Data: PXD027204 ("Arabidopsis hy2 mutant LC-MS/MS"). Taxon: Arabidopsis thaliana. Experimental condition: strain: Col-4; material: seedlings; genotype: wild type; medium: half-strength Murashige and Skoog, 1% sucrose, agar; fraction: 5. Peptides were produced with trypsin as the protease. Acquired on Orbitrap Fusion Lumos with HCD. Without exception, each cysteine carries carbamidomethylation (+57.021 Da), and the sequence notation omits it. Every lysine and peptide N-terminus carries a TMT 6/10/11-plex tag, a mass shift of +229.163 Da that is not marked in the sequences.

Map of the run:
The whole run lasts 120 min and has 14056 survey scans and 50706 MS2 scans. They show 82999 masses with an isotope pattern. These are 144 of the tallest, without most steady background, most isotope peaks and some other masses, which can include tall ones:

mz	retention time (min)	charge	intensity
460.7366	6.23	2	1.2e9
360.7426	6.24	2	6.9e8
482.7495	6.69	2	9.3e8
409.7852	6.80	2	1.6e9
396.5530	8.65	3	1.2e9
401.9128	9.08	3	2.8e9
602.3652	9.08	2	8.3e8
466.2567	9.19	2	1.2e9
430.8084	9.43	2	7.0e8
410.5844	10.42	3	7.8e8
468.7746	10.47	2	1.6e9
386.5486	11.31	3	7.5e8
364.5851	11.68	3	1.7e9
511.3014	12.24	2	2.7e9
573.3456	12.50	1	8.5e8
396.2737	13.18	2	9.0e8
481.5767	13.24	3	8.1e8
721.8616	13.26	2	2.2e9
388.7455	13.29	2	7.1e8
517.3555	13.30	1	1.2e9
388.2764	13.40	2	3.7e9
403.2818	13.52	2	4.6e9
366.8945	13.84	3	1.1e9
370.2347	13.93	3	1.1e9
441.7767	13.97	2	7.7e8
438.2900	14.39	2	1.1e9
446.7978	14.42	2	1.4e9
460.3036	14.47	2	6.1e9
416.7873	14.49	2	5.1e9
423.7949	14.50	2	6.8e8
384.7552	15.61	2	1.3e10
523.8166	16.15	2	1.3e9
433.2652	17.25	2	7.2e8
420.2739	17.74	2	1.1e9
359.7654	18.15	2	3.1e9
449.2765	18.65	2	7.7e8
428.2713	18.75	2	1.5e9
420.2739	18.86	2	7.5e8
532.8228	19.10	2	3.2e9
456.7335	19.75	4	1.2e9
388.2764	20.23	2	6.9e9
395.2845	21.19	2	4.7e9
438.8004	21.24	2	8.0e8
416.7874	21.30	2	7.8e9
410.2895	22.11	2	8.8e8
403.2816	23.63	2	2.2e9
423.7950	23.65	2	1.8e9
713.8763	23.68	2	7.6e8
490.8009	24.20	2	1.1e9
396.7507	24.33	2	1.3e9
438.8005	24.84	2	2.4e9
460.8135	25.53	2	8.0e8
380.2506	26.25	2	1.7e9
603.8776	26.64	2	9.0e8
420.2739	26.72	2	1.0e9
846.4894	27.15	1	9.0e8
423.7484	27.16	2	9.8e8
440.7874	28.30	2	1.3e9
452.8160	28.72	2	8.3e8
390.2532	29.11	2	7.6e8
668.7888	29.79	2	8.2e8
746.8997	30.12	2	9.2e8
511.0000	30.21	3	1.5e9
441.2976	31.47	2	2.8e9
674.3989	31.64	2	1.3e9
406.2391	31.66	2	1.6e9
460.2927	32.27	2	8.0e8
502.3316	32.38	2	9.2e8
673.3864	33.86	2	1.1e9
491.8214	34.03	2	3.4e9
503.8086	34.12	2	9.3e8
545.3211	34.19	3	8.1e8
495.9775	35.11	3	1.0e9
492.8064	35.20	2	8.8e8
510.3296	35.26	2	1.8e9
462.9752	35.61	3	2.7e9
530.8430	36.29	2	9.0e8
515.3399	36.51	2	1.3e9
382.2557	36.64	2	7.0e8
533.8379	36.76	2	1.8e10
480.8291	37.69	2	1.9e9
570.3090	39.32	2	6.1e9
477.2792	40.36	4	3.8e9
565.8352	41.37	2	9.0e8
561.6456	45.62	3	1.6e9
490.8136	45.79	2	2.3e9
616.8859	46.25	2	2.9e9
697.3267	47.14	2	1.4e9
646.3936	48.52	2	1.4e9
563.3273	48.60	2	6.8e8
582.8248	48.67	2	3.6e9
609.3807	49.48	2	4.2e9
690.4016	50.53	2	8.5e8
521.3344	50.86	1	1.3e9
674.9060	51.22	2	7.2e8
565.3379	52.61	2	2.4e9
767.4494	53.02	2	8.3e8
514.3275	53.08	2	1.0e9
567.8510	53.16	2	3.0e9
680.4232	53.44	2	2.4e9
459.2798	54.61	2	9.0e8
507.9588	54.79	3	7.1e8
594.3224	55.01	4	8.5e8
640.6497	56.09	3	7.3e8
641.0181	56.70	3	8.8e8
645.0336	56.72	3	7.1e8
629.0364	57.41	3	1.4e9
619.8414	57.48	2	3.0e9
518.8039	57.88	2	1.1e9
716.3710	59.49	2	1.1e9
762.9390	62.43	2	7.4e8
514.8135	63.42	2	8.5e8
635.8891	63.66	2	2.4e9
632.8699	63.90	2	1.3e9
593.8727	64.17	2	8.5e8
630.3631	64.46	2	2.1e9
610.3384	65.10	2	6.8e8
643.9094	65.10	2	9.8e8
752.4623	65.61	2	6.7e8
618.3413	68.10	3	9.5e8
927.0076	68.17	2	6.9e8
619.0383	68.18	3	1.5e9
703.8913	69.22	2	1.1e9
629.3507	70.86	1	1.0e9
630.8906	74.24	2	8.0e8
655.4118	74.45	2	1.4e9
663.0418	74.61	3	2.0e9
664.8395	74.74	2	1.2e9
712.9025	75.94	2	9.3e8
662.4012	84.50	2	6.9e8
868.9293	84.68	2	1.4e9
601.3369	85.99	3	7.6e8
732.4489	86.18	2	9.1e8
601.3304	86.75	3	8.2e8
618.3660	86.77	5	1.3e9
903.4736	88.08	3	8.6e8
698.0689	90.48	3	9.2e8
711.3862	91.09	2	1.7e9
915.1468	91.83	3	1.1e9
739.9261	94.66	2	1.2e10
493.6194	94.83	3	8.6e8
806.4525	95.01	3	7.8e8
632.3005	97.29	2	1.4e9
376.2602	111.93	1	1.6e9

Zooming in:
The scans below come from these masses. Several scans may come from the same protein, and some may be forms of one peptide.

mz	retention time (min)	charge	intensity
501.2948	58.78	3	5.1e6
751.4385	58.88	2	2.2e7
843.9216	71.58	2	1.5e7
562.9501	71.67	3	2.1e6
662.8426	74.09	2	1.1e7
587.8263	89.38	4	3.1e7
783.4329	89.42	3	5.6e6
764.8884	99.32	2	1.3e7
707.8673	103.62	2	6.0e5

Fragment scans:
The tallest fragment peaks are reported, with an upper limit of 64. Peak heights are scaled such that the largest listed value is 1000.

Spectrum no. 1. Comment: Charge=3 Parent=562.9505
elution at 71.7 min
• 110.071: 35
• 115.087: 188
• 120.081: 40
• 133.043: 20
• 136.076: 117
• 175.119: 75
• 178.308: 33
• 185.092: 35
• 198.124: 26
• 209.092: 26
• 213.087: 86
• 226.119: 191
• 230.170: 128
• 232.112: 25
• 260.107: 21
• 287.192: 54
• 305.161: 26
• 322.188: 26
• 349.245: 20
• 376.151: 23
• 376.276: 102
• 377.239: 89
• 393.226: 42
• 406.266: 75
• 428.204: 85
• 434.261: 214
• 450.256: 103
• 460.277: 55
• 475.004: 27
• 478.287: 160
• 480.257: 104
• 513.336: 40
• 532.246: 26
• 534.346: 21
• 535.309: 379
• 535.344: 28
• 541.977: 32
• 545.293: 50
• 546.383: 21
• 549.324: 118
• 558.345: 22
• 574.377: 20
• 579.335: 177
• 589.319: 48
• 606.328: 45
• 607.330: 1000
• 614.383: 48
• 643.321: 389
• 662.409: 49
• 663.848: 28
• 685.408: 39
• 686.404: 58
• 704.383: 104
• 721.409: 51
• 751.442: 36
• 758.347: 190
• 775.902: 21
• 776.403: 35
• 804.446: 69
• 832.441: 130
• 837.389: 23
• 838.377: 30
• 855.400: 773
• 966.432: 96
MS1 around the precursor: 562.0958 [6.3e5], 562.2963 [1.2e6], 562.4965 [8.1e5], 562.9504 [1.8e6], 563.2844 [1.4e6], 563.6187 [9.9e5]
ID: FTEPQPDYSAFR
Confidence: 0.99
From: Bifunctional purple acid phosphatase 26 (PAP26, Q949Y3)
Ion assignments:
immonium F 120.081
immonium Y 136.076
y(1) 175.119
internal PD-CO 185.092
internal PQ-CO 198.124
internal PD 213.087
internal PQ 226.119
cleaved tag 230.170
y(2)-NH3 305.161
y(2) 322.188
a(1) 349.245
internal PDY 376.151
b(1) 377.239
y(3) 393.226
y(7) 2+ 428.204
b(2)-H2O 460.277
b(2) 478.287
y(4) 480.257
y(9)-NH3 2+ 532.246
a(3) 579.335
b(3)-H2O 589.319
b(3) 607.330
y(5) 643.321
b(4) 704.383
y(6) 758.347
a(5) 804.446
b(5) 832.441
y(7)-H2O 837.389
y(7)-NH3 838.377
y(7) 855.400
y(8)-NH3 966.432
Looks chimeric with: GYVLTCVAYPQSDCVIHTHK (5+), giving y(1) 376.276, b(2) 450.256, y(2) 513.336, b(3) 549.324, y(3) 614.383, b(4) 662.409, y(4) 751.442

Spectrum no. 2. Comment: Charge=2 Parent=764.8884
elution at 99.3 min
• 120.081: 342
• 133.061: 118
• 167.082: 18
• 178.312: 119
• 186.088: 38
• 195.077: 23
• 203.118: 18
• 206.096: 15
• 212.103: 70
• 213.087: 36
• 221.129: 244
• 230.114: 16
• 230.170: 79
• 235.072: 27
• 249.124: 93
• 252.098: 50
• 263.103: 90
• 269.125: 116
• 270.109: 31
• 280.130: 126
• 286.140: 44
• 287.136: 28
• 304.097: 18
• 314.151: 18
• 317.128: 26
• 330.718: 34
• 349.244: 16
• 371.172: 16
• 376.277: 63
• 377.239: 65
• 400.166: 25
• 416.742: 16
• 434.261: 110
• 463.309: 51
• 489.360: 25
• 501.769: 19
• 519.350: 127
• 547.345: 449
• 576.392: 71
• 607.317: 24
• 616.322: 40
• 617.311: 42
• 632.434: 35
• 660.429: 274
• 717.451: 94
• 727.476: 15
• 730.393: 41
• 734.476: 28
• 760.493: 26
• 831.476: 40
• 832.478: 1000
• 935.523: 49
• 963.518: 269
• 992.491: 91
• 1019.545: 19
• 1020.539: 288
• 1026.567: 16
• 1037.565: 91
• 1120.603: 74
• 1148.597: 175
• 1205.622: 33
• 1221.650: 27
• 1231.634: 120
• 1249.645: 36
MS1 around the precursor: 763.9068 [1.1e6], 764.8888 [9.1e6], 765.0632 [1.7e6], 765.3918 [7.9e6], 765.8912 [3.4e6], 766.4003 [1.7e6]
ID: FGIIGDMGQTFN
Confidence: 0.99
From: Bifunctional purple acid phosphatase 26 (PAP26, Q949Y3)
Ion assignments:
immonium F 120.081
y(1) 133.061
internal GQ 186.088
internal QT-H2O 212.103
internal TF-CO 221.129
internal QT 230.114
cleaved tag 230.170
internal TF 249.124
y(2)-NH3 263.103
internal GQT-H2O 269.125
y(2) 280.130
internal IGD 286.140
internal GQT 287.136
internal GDM 304.097
internal MGQ 317.128
a(1) 349.244
b(1) 377.239
b(2) 434.261
a(3) 519.350
b(3) 547.345
a(4) 632.434
b(4) 660.429
b(5) 717.451
b(6) 832.478
a(7) 935.523
b(7) 963.518
b(8) 1020.539
a(9) 1120.603
b(9) 1148.597
a(10) 1221.650
b(10)-H2O 1231.634
b(10) 1249.645

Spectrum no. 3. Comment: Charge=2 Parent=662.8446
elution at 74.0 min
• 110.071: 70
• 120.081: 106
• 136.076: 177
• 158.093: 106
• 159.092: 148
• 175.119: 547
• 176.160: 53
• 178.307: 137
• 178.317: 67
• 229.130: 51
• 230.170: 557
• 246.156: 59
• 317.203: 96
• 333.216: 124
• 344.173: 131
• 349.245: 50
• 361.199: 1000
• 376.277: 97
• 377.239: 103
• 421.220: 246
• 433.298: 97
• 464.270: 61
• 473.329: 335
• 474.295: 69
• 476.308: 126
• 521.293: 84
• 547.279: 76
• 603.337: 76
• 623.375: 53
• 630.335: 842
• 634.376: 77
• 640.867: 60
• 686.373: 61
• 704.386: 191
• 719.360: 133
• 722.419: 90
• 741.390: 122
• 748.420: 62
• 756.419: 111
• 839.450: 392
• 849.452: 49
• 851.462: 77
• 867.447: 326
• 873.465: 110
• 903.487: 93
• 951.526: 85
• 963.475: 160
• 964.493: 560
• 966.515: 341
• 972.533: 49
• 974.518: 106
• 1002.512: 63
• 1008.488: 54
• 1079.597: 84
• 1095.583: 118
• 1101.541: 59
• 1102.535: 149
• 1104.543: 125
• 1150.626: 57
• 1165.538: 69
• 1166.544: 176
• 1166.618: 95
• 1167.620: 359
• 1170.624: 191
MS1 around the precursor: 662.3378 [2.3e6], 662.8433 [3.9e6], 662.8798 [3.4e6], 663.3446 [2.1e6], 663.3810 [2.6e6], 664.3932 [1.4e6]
ID: SFGLNTDWR
Confidence: 0.99
From: F14M2.10 protein (F14M2.10, Q9LQ30)
Ion assignments:
immonium F 120.081
y(1)-NH3 158.093
immonium W 159.092
y(1) 175.119
cleaved tag 230.170
b(1) 317.203
y(2)-NH3 344.173
y(2) 361.199
b(2) 464.270
b(3) 521.293
b(4) 634.376
b(5) 748.420
b(7) 964.493
y(8) 1008.488
Looks chimeric with: MLETYVIAR (2+), giving y(2) 246.156, b(2) 474.295, b(3) 603.337, b(4) 704.386, y(6) 722.419, y(7) 851.462, b(5) 867.447, b(6) 966.515, b(7) 1079.597

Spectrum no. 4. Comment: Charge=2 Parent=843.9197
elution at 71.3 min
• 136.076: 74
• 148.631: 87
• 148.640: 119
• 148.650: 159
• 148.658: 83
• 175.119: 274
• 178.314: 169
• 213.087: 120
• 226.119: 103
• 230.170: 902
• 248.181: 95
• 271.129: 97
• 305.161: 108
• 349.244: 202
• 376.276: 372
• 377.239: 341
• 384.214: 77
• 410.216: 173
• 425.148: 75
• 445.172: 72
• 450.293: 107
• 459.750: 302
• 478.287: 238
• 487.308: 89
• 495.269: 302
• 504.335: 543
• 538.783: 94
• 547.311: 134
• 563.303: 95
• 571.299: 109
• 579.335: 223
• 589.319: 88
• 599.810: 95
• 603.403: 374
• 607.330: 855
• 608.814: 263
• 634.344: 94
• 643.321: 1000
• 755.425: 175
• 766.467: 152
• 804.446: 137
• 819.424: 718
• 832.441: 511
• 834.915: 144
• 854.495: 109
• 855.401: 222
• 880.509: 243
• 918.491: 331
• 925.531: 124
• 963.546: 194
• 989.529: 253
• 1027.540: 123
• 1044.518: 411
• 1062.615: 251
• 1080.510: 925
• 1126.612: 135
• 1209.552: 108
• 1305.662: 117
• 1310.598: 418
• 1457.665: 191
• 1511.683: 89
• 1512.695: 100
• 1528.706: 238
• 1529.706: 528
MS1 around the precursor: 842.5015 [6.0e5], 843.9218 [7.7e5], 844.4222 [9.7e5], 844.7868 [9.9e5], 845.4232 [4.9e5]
Same neutral mass as scan 1, at another charge and at about the same time. Shared peaks include scan 1's b(1), b(2), b(3), b(5), y(1), y(5) and y(7).
ID: FTEPQPDYSAFR
Confidence: 0.99
From: Bifunctional purple acid phosphatase 26 (PAP26, Q949Y3)
Ion assignments:
immonium Y 136.076
y(1) 175.119
internal PD 213.087
internal PQ 226.119
cleaved tag 230.170
y(2)-NH3 305.161
a(1) 349.244
b(1) 377.239
a(2) 450.293
b(2) 478.287
a(3) 579.335
b(3)-H2O 589.319
b(3) 607.330
y(5) 643.321
a(5) 804.446
b(5) 832.441
prec-H2O 2+ 834.915
y(7) 855.401
b(7) 1044.518
y(9) 1080.510
y(10) 1209.552
y(11) 1310.598

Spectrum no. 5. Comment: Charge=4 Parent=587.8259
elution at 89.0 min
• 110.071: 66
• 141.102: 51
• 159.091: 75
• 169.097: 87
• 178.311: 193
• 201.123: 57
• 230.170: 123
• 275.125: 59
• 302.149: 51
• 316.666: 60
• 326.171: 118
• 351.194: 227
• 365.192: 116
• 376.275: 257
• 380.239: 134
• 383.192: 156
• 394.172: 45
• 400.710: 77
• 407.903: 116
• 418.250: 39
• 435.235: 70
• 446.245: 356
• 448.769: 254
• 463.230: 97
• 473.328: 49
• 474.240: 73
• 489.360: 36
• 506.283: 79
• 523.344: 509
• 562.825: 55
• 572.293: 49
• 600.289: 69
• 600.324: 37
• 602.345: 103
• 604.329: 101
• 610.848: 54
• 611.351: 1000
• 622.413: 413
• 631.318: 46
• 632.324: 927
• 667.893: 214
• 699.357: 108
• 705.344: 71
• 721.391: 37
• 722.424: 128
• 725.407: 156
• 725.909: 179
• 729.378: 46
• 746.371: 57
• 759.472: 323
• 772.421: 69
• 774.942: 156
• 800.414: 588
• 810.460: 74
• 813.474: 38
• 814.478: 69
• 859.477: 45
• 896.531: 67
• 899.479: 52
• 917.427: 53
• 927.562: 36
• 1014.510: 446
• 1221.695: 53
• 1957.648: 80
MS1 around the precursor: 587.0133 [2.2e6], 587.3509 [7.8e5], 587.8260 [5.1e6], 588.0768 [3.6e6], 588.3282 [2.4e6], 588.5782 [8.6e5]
ID: SEWPAVDIPLDHHVFK
Confidence: 0.99
From: Bifunctional purple acid phosphatase 26 (PAP26, Q949Y3)
Ion assignments:
immonium H 110.071
internal PA-CO 141.102
immonium W 159.091
internal PA 169.097
cleaved tag 230.170
internal HH 275.125
internal DIP 326.171
y(1) 376.275
y(4) 2+ 380.239
internal PAVD 383.192
y(8) 3+ 407.903
a(2) 418.250
b(2) 446.245
y(5) 2+ 448.769
internal PLDH 463.230
y(6) 2+ 506.283
y(2) 523.344
y(7) 2+ 562.825
internal PLDHH 600.289
y(8)-H2O 2+ 602.345
a(3) 604.329
y(8) 2+ 611.351
y(3) 622.413
b(3) 632.324
y(9) 2+ 667.893
internal PLDHHV 699.357
y(10) 2+ 725.407
y(10) 2+ isotope 725.909
b(4) 729.378
y(4) 759.472
a(5) 772.421
y(11) 2+ 774.942
b(5) 800.414
y(12) 2+ 810.460
y(5) 896.531
b(6) 899.479
b(7) 1014.510
y(8) 1221.695

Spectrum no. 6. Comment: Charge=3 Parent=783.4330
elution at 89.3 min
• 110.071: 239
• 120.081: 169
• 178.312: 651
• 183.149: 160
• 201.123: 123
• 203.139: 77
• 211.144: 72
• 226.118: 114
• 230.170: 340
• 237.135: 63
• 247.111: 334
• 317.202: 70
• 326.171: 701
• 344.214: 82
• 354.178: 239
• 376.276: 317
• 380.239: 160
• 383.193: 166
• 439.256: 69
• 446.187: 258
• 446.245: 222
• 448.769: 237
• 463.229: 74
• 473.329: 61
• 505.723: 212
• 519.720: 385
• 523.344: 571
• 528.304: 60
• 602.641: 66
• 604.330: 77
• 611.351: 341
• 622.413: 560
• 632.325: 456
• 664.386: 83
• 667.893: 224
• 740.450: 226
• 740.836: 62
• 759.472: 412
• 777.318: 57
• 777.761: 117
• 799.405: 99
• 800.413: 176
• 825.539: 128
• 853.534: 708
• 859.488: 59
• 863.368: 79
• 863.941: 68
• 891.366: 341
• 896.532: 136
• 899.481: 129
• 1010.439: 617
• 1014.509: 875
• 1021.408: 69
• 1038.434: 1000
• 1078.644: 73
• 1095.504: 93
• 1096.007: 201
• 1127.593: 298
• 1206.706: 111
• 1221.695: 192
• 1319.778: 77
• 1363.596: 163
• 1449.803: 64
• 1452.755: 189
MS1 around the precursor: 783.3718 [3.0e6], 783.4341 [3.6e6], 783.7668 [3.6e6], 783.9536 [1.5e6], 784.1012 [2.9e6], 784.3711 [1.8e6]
The same neutral mass as scan 5, in a different charge state and at about the same time. The peaks in common include scan 5's y(3), y(4), y(4) 2+, y(5), y(5) 2+, y(8), y(8) 2+ and y(9) 2+.
ID: SEWPAVDIPLDHHVFK
Confidence: 0.99
From: Bifunctional purple acid phosphatase 26 (PAP26, Q949Y3)
Ion assignments:
immonium H 110.071
immonium F 120.081
internal IP-CO 183.149
internal IP 211.144
cleaved tag 230.170
internal HV 237.135
b(1) 317.202
internal DIP 326.171
y(1) 376.276
y(4) 2+ 380.239
internal PAVD 383.193
internal DIPL 439.256
b(2) 446.245
y(5) 2+ 448.769
internal PLDH 463.229
y(2) 523.344
a(3) 604.330
y(8) 2+ 611.351
y(3) 622.413
b(3) 632.325
y(9) 2+ 667.893
y(4) 759.472
prec-NH3 3+ 777.761
b(5) 800.413
b(13) 2+ 863.941
y(5) 896.532
b(6) 899.481
b(7) 1014.509
b(8) 1127.593
y(8) 1221.695
y(10) 1449.803
b(11) 1452.755

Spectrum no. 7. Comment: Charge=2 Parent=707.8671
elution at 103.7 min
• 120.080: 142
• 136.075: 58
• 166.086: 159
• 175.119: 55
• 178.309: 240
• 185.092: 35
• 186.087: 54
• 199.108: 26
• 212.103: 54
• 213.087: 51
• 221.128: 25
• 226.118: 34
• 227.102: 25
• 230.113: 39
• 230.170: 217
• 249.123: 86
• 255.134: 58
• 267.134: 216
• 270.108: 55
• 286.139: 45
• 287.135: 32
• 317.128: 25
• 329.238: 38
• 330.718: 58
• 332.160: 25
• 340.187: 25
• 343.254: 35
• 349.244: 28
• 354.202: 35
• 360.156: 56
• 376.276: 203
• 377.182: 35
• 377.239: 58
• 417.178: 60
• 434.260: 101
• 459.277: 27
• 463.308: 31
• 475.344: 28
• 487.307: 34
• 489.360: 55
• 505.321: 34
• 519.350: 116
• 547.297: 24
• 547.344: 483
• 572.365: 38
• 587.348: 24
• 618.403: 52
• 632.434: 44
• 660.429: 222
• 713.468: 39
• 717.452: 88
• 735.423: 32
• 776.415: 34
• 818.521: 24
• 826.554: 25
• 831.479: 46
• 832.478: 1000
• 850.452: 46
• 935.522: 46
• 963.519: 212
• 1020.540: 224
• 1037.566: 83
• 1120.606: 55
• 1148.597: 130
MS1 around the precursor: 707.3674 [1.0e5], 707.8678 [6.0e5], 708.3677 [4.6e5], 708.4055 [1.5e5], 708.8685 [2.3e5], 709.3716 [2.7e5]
Compared with scan 2, the neutral mass is about 114.04 Da lighter. Shared peaks include that scan's b(2), b(3), b(4), b(5), b(6), b(7), b(8) and b(9). Shifted by that mass: scan 2's y(2) to 166.086 (y(1) here).
ID: FGIIGDMGQTF
Confidence: 0.99
From: Bifunctional purple acid phosphatase 26 (PAP26, Q949Y3)
Ion assignments:
immonium F 120.080
y(1) 166.086
internal GQ 186.087
internal QT-H2O 212.103
internal QT 230.113
cleaved tag 230.170
y(2)-H2O 249.123
y(2) 267.134
internal IGD 286.139
internal GQT 287.135
internal MGQ 317.128
a(1) 349.244
y(3)-H2O 377.182
b(1) 377.239
internal IGDM 417.178
b(2) 434.260
a(3) 519.350
b(3) 547.344
a(4) 632.434
b(4) 660.429
b(5) 717.452
b(6) 832.478
a(7) 935.522
b(7) 963.519
b(8) 1020.540
a(9) 1120.606
b(9) 1148.597

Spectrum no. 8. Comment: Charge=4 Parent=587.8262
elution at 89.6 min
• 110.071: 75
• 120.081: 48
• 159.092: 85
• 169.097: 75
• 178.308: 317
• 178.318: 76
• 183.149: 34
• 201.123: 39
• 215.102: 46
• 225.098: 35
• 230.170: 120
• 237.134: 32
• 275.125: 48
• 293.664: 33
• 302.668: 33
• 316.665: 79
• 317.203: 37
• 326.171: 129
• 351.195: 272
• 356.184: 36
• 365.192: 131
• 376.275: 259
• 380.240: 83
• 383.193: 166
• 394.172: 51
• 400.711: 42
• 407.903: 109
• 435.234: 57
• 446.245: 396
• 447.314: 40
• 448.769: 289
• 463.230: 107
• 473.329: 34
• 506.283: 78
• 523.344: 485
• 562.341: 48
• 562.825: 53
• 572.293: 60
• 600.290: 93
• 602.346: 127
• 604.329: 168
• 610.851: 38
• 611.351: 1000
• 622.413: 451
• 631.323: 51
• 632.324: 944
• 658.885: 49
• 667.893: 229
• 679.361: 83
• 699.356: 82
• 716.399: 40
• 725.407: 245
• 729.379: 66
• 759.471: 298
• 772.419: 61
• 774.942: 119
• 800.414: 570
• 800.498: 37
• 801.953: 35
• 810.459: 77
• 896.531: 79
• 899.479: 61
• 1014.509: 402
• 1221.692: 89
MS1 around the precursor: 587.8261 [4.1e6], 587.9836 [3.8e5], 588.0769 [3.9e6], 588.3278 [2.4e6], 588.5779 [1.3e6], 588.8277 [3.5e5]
Same precursor as scan 5. Recurring here: scan 5's y(7) 2+, y(8), y(8) 2+, y(8) 3+, y(9) 2+, y(10) 2+, y(11) 2+ and y(12) 2+.
ID: SEWPAVDIPLDHHVFK
Confidence: 0.99
From: Bifunctional purple acid phosphatase 26 (PAP26, Q949Y3)
Ion assignments:
immonium H 110.071
immonium F 120.081
immonium W 159.092
internal PA 169.097
internal VD 215.102
cleaved tag 230.170
internal HV 237.134
internal HH 275.125
b(1) 317.203
internal DIP 326.171
y(1) 376.275
y(4) 2+ 380.240
internal PAVD 383.193
y(8) 3+ 407.903
b(2) 446.245
y(5) 2+ 448.769
internal PLDH 463.230
y(6) 2+ 506.283
y(2) 523.344
y(7) 2+ 562.825
internal PLDHH 600.290
y(8)-H2O 2+ 602.346
a(3) 604.329
y(8) 2+ 611.351
y(3) 622.413
b(3) 632.324
y(9)-H2O 2+ 658.885
y(9) 2+ 667.893
internal PLDHHV 699.356
y(10)-H2O 2+ 716.399
y(10) 2+ 725.407
b(4) 729.379
y(4) 759.471
a(5) 772.419
y(11) 2+ 774.942
b(5) 800.414
y(12)-NH3 2+ 801.953
y(12) 2+ 810.459
y(5) 896.531
b(6) 899.479
b(7) 1014.509
y(8) 1221.692

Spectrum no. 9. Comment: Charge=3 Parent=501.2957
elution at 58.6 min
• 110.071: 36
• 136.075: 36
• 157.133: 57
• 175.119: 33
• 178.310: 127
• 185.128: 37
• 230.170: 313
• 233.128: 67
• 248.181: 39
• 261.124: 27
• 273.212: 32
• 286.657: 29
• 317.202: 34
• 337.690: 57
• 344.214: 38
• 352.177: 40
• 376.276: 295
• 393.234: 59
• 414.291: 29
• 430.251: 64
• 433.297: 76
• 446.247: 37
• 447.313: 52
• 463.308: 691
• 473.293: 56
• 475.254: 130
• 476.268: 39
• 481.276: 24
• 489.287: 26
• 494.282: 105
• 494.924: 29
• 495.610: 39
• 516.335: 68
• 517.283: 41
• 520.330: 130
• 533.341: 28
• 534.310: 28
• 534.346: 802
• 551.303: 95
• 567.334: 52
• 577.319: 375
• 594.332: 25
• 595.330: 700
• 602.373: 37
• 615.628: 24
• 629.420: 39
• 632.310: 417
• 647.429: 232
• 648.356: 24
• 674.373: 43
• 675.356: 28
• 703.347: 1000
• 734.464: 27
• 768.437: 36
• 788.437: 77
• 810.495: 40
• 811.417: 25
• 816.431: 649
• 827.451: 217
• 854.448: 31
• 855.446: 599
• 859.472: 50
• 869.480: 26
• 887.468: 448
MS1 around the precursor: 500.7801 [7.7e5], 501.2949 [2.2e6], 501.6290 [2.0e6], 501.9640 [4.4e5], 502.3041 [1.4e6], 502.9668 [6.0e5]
ID: YTTPYLASK
Confidence: 0.99
From: Bifunctional purple acid phosphatase 26 (PAP26, Q949Y3)
Ion assignments:
immonium Y 136.075
internal LA-CO 157.133
internal LA 185.128
cleaved tag 230.170
internal PY-CO 233.128
internal PY 261.124
y(1) 376.276
b(1) 393.234
y(2) 463.308
internal TPYL 475.254
b(2)-H2O 476.268
b(2) 494.282
y(3)-H2O 516.335
y(3) 534.346
a(3) 567.334
b(3)-H2O 577.319
b(3) 595.330
y(4)-H2O 629.420
y(4) 647.429
b(4)-H2O 674.373
y(5) 810.495
a(5) 827.451
b(5) 855.446

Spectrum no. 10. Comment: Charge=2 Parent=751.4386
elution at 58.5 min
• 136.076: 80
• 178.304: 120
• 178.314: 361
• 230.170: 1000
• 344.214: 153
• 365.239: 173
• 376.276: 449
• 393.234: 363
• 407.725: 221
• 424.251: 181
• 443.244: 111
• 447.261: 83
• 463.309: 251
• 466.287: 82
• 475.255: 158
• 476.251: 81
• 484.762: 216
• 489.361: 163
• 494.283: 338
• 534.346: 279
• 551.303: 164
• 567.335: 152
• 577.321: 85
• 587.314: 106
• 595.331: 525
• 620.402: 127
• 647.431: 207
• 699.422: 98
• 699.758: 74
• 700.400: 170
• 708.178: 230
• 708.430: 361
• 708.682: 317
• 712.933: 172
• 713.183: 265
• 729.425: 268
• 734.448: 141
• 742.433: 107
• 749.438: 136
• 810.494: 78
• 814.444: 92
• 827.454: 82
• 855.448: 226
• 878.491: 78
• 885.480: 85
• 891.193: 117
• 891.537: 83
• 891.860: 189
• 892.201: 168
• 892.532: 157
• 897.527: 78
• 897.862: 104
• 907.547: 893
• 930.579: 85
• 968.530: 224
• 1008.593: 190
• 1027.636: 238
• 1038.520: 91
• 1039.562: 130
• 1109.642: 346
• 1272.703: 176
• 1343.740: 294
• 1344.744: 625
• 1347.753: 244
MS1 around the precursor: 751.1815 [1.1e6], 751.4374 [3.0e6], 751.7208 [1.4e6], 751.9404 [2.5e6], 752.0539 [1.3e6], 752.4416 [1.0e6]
The same neutral mass as scan 9, in a different charge state and at about the same time. Shared peaks include that scan's b(2), b(3), b(5), y(1), y(2), y(3), y(4) and y(5).
ID: YTTPYLASK
Confidence: 0.99
From: Bifunctional purple acid phosphatase 26 (PAP26, Q949Y3)
Ion assignments:
immonium Y 136.076
cleaved tag 230.170
a(1) 365.239
y(1) 376.276
b(1) 393.234
y(2) 463.309
a(2) 466.287
internal TPYL 475.255
b(2) 494.283
y(3) 534.346
a(3) 567.335
b(3)-H2O 577.321
b(3) 595.331
y(4) 647.431
prec-H2O 2+ 742.433
y(5) 810.494
a(5) 827.454
b(5) 855.448
y(6) 907.547
b(6) 968.530
y(7) 1008.593
b(7) 1039.562
y(8) 1109.642
Looks chimeric with: GHYLNATAGTCEEMIK (3+), giving b(2) 424.251, y(2) 489.361, b(3) 587.314, y(3) 620.402, b(4) 700.400, b(5) 814.444, y(5) 878.491, b(6) 885.480, y(6) 1038.520

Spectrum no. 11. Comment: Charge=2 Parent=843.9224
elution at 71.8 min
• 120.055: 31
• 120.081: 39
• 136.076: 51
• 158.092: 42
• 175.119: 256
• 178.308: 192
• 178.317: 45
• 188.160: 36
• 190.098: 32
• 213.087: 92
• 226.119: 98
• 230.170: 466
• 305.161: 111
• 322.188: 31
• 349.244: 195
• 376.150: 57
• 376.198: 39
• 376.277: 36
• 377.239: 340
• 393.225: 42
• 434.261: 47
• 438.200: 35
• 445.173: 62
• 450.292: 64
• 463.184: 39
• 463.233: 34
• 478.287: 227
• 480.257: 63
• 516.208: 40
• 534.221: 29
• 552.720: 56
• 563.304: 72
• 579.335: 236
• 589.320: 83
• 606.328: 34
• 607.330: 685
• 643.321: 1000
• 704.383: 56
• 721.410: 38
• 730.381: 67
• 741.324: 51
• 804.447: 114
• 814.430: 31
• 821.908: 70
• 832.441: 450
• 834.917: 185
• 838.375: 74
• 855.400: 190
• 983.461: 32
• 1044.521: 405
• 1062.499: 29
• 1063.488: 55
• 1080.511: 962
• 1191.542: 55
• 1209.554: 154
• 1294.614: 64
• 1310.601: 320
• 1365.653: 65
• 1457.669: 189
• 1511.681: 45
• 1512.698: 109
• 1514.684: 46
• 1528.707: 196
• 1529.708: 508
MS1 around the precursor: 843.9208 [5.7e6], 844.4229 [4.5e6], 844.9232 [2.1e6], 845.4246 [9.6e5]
Same neutral mass as scan 1, at another charge and at about the same time. The peaks in common include scan 1's b(4), b(5), y(1), y(2), y(3), y(4), y(5) and y(7).
ID: FTEPQPDYSAFR
Confidence: 0.99
From: Bifunctional purple acid phosphatase 26 (PAP26, Q949Y3)
Ion assignments:
immonium F 120.081
immonium Y 136.076
y(1)-NH3 158.092
y(1) 175.119
internal PD 213.087
internal PQ 226.119
cleaved tag 230.170
y(2)-NH3 305.161
y(2) 322.188
a(1) 349.244
internal PDY 376.150
y(3)-NH3 376.198
b(1) 377.239
y(3) 393.225
internal PQPD 438.200
a(2) 450.292
internal PDYS 463.184
y(4)-NH3 463.233
b(2) 478.287
y(4) 480.257
internal PDYSA 534.221
a(3) 579.335
b(3)-H2O 589.320
b(3) 607.330
y(5) 643.321
b(4) 704.383
y(6)-NH3 741.324
a(5) 804.447
b(5)-H2O 814.430
b(5) 832.441
prec-H2O 2+ 834.917
y(7)-NH3 838.375
y(7) 855.400
y(8) 983.461
b(7) 1044.521
y(9)-H2O 1062.499
y(9)-NH3 1063.488
y(9) 1080.511
y(10)-H2O 1191.542
y(10) 1209.554
b(9) 1294.614
y(11) 1310.601
b(10) 1365.653

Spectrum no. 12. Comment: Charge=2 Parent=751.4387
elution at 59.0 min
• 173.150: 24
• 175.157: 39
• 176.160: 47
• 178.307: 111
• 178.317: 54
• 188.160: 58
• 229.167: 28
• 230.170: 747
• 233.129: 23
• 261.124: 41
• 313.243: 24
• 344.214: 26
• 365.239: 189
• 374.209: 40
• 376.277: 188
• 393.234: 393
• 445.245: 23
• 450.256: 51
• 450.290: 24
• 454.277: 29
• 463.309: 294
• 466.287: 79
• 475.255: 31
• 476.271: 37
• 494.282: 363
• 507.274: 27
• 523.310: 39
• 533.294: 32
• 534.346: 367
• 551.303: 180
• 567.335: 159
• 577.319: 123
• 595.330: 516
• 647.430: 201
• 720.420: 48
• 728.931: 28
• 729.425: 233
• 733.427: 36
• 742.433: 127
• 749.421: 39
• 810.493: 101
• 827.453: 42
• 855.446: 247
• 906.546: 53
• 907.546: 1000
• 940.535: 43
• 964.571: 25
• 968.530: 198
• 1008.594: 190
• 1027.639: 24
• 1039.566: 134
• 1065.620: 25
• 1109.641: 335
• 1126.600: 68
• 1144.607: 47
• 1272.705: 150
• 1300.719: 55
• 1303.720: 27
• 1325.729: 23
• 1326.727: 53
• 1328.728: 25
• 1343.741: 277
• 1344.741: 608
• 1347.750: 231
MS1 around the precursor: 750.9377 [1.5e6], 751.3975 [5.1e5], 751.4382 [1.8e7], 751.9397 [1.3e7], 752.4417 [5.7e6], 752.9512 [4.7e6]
Same precursor as scan 10. Shared peaks include scan 10's y(1), y(2), y(3), y(4), y(5), y(6), y(7) and y(8).
ID: YTTPYLASK
Confidence: 0.99
From: Bifunctional purple acid phosphatase 26 (PAP26, Q949Y3)
Ion assignments:
cleaved tag 230.170
internal PY-CO 233.129
internal PY 261.124
a(1) 365.239
internal PYL 374.209
y(1) 376.277
b(1) 393.234
internal PYLA 445.245
y(6) 2+ 454.277
y(2) 463.309
a(2) 466.287
internal TPYL 475.255
b(2)-H2O 476.271
b(2) 494.282
y(3) 534.346
a(3) 567.335
b(3)-H2O 577.319
b(3) 595.330
y(4) 647.430
prec-H2O 2+ 742.433
y(5) 810.493
a(5) 827.453
b(5) 855.446
y(6) 907.546
a(6) 940.535
b(6) 968.530
y(7) 1008.594
b(7) 1039.566
y(8) 1109.641
b(8) 1126.600

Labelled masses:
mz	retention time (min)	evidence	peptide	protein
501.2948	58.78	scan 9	YTTPYLASK	PAP26
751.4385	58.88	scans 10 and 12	YTTPYLASK	PAP26
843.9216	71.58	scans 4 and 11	FTEPQPDYSAFR	PAP26
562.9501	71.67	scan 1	FTEPQPDYSAFR	PAP26
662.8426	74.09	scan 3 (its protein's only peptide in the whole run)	SFGLNTDWR	F14M2.10 (rests on one peptide)
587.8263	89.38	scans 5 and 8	SEWPAVDIPLDHHVFK	PAP26
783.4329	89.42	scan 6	SEWPAVDIPLDHHVFK	PAP26
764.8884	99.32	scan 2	FGIIGDMGQTFN	PAP26
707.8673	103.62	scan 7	FGIIGDMGQTF	PAP26

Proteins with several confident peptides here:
- Scans 1, 2, 4, 5, 6, 7, 8, 9, 10, 11 and 12: 5 peptides of Bifunctional purple acid phosphatase 26 (PAP26, Q949Y3). These scans cover residues 31-46, 157-168, 249-257 and 398-409 of its 475 residues.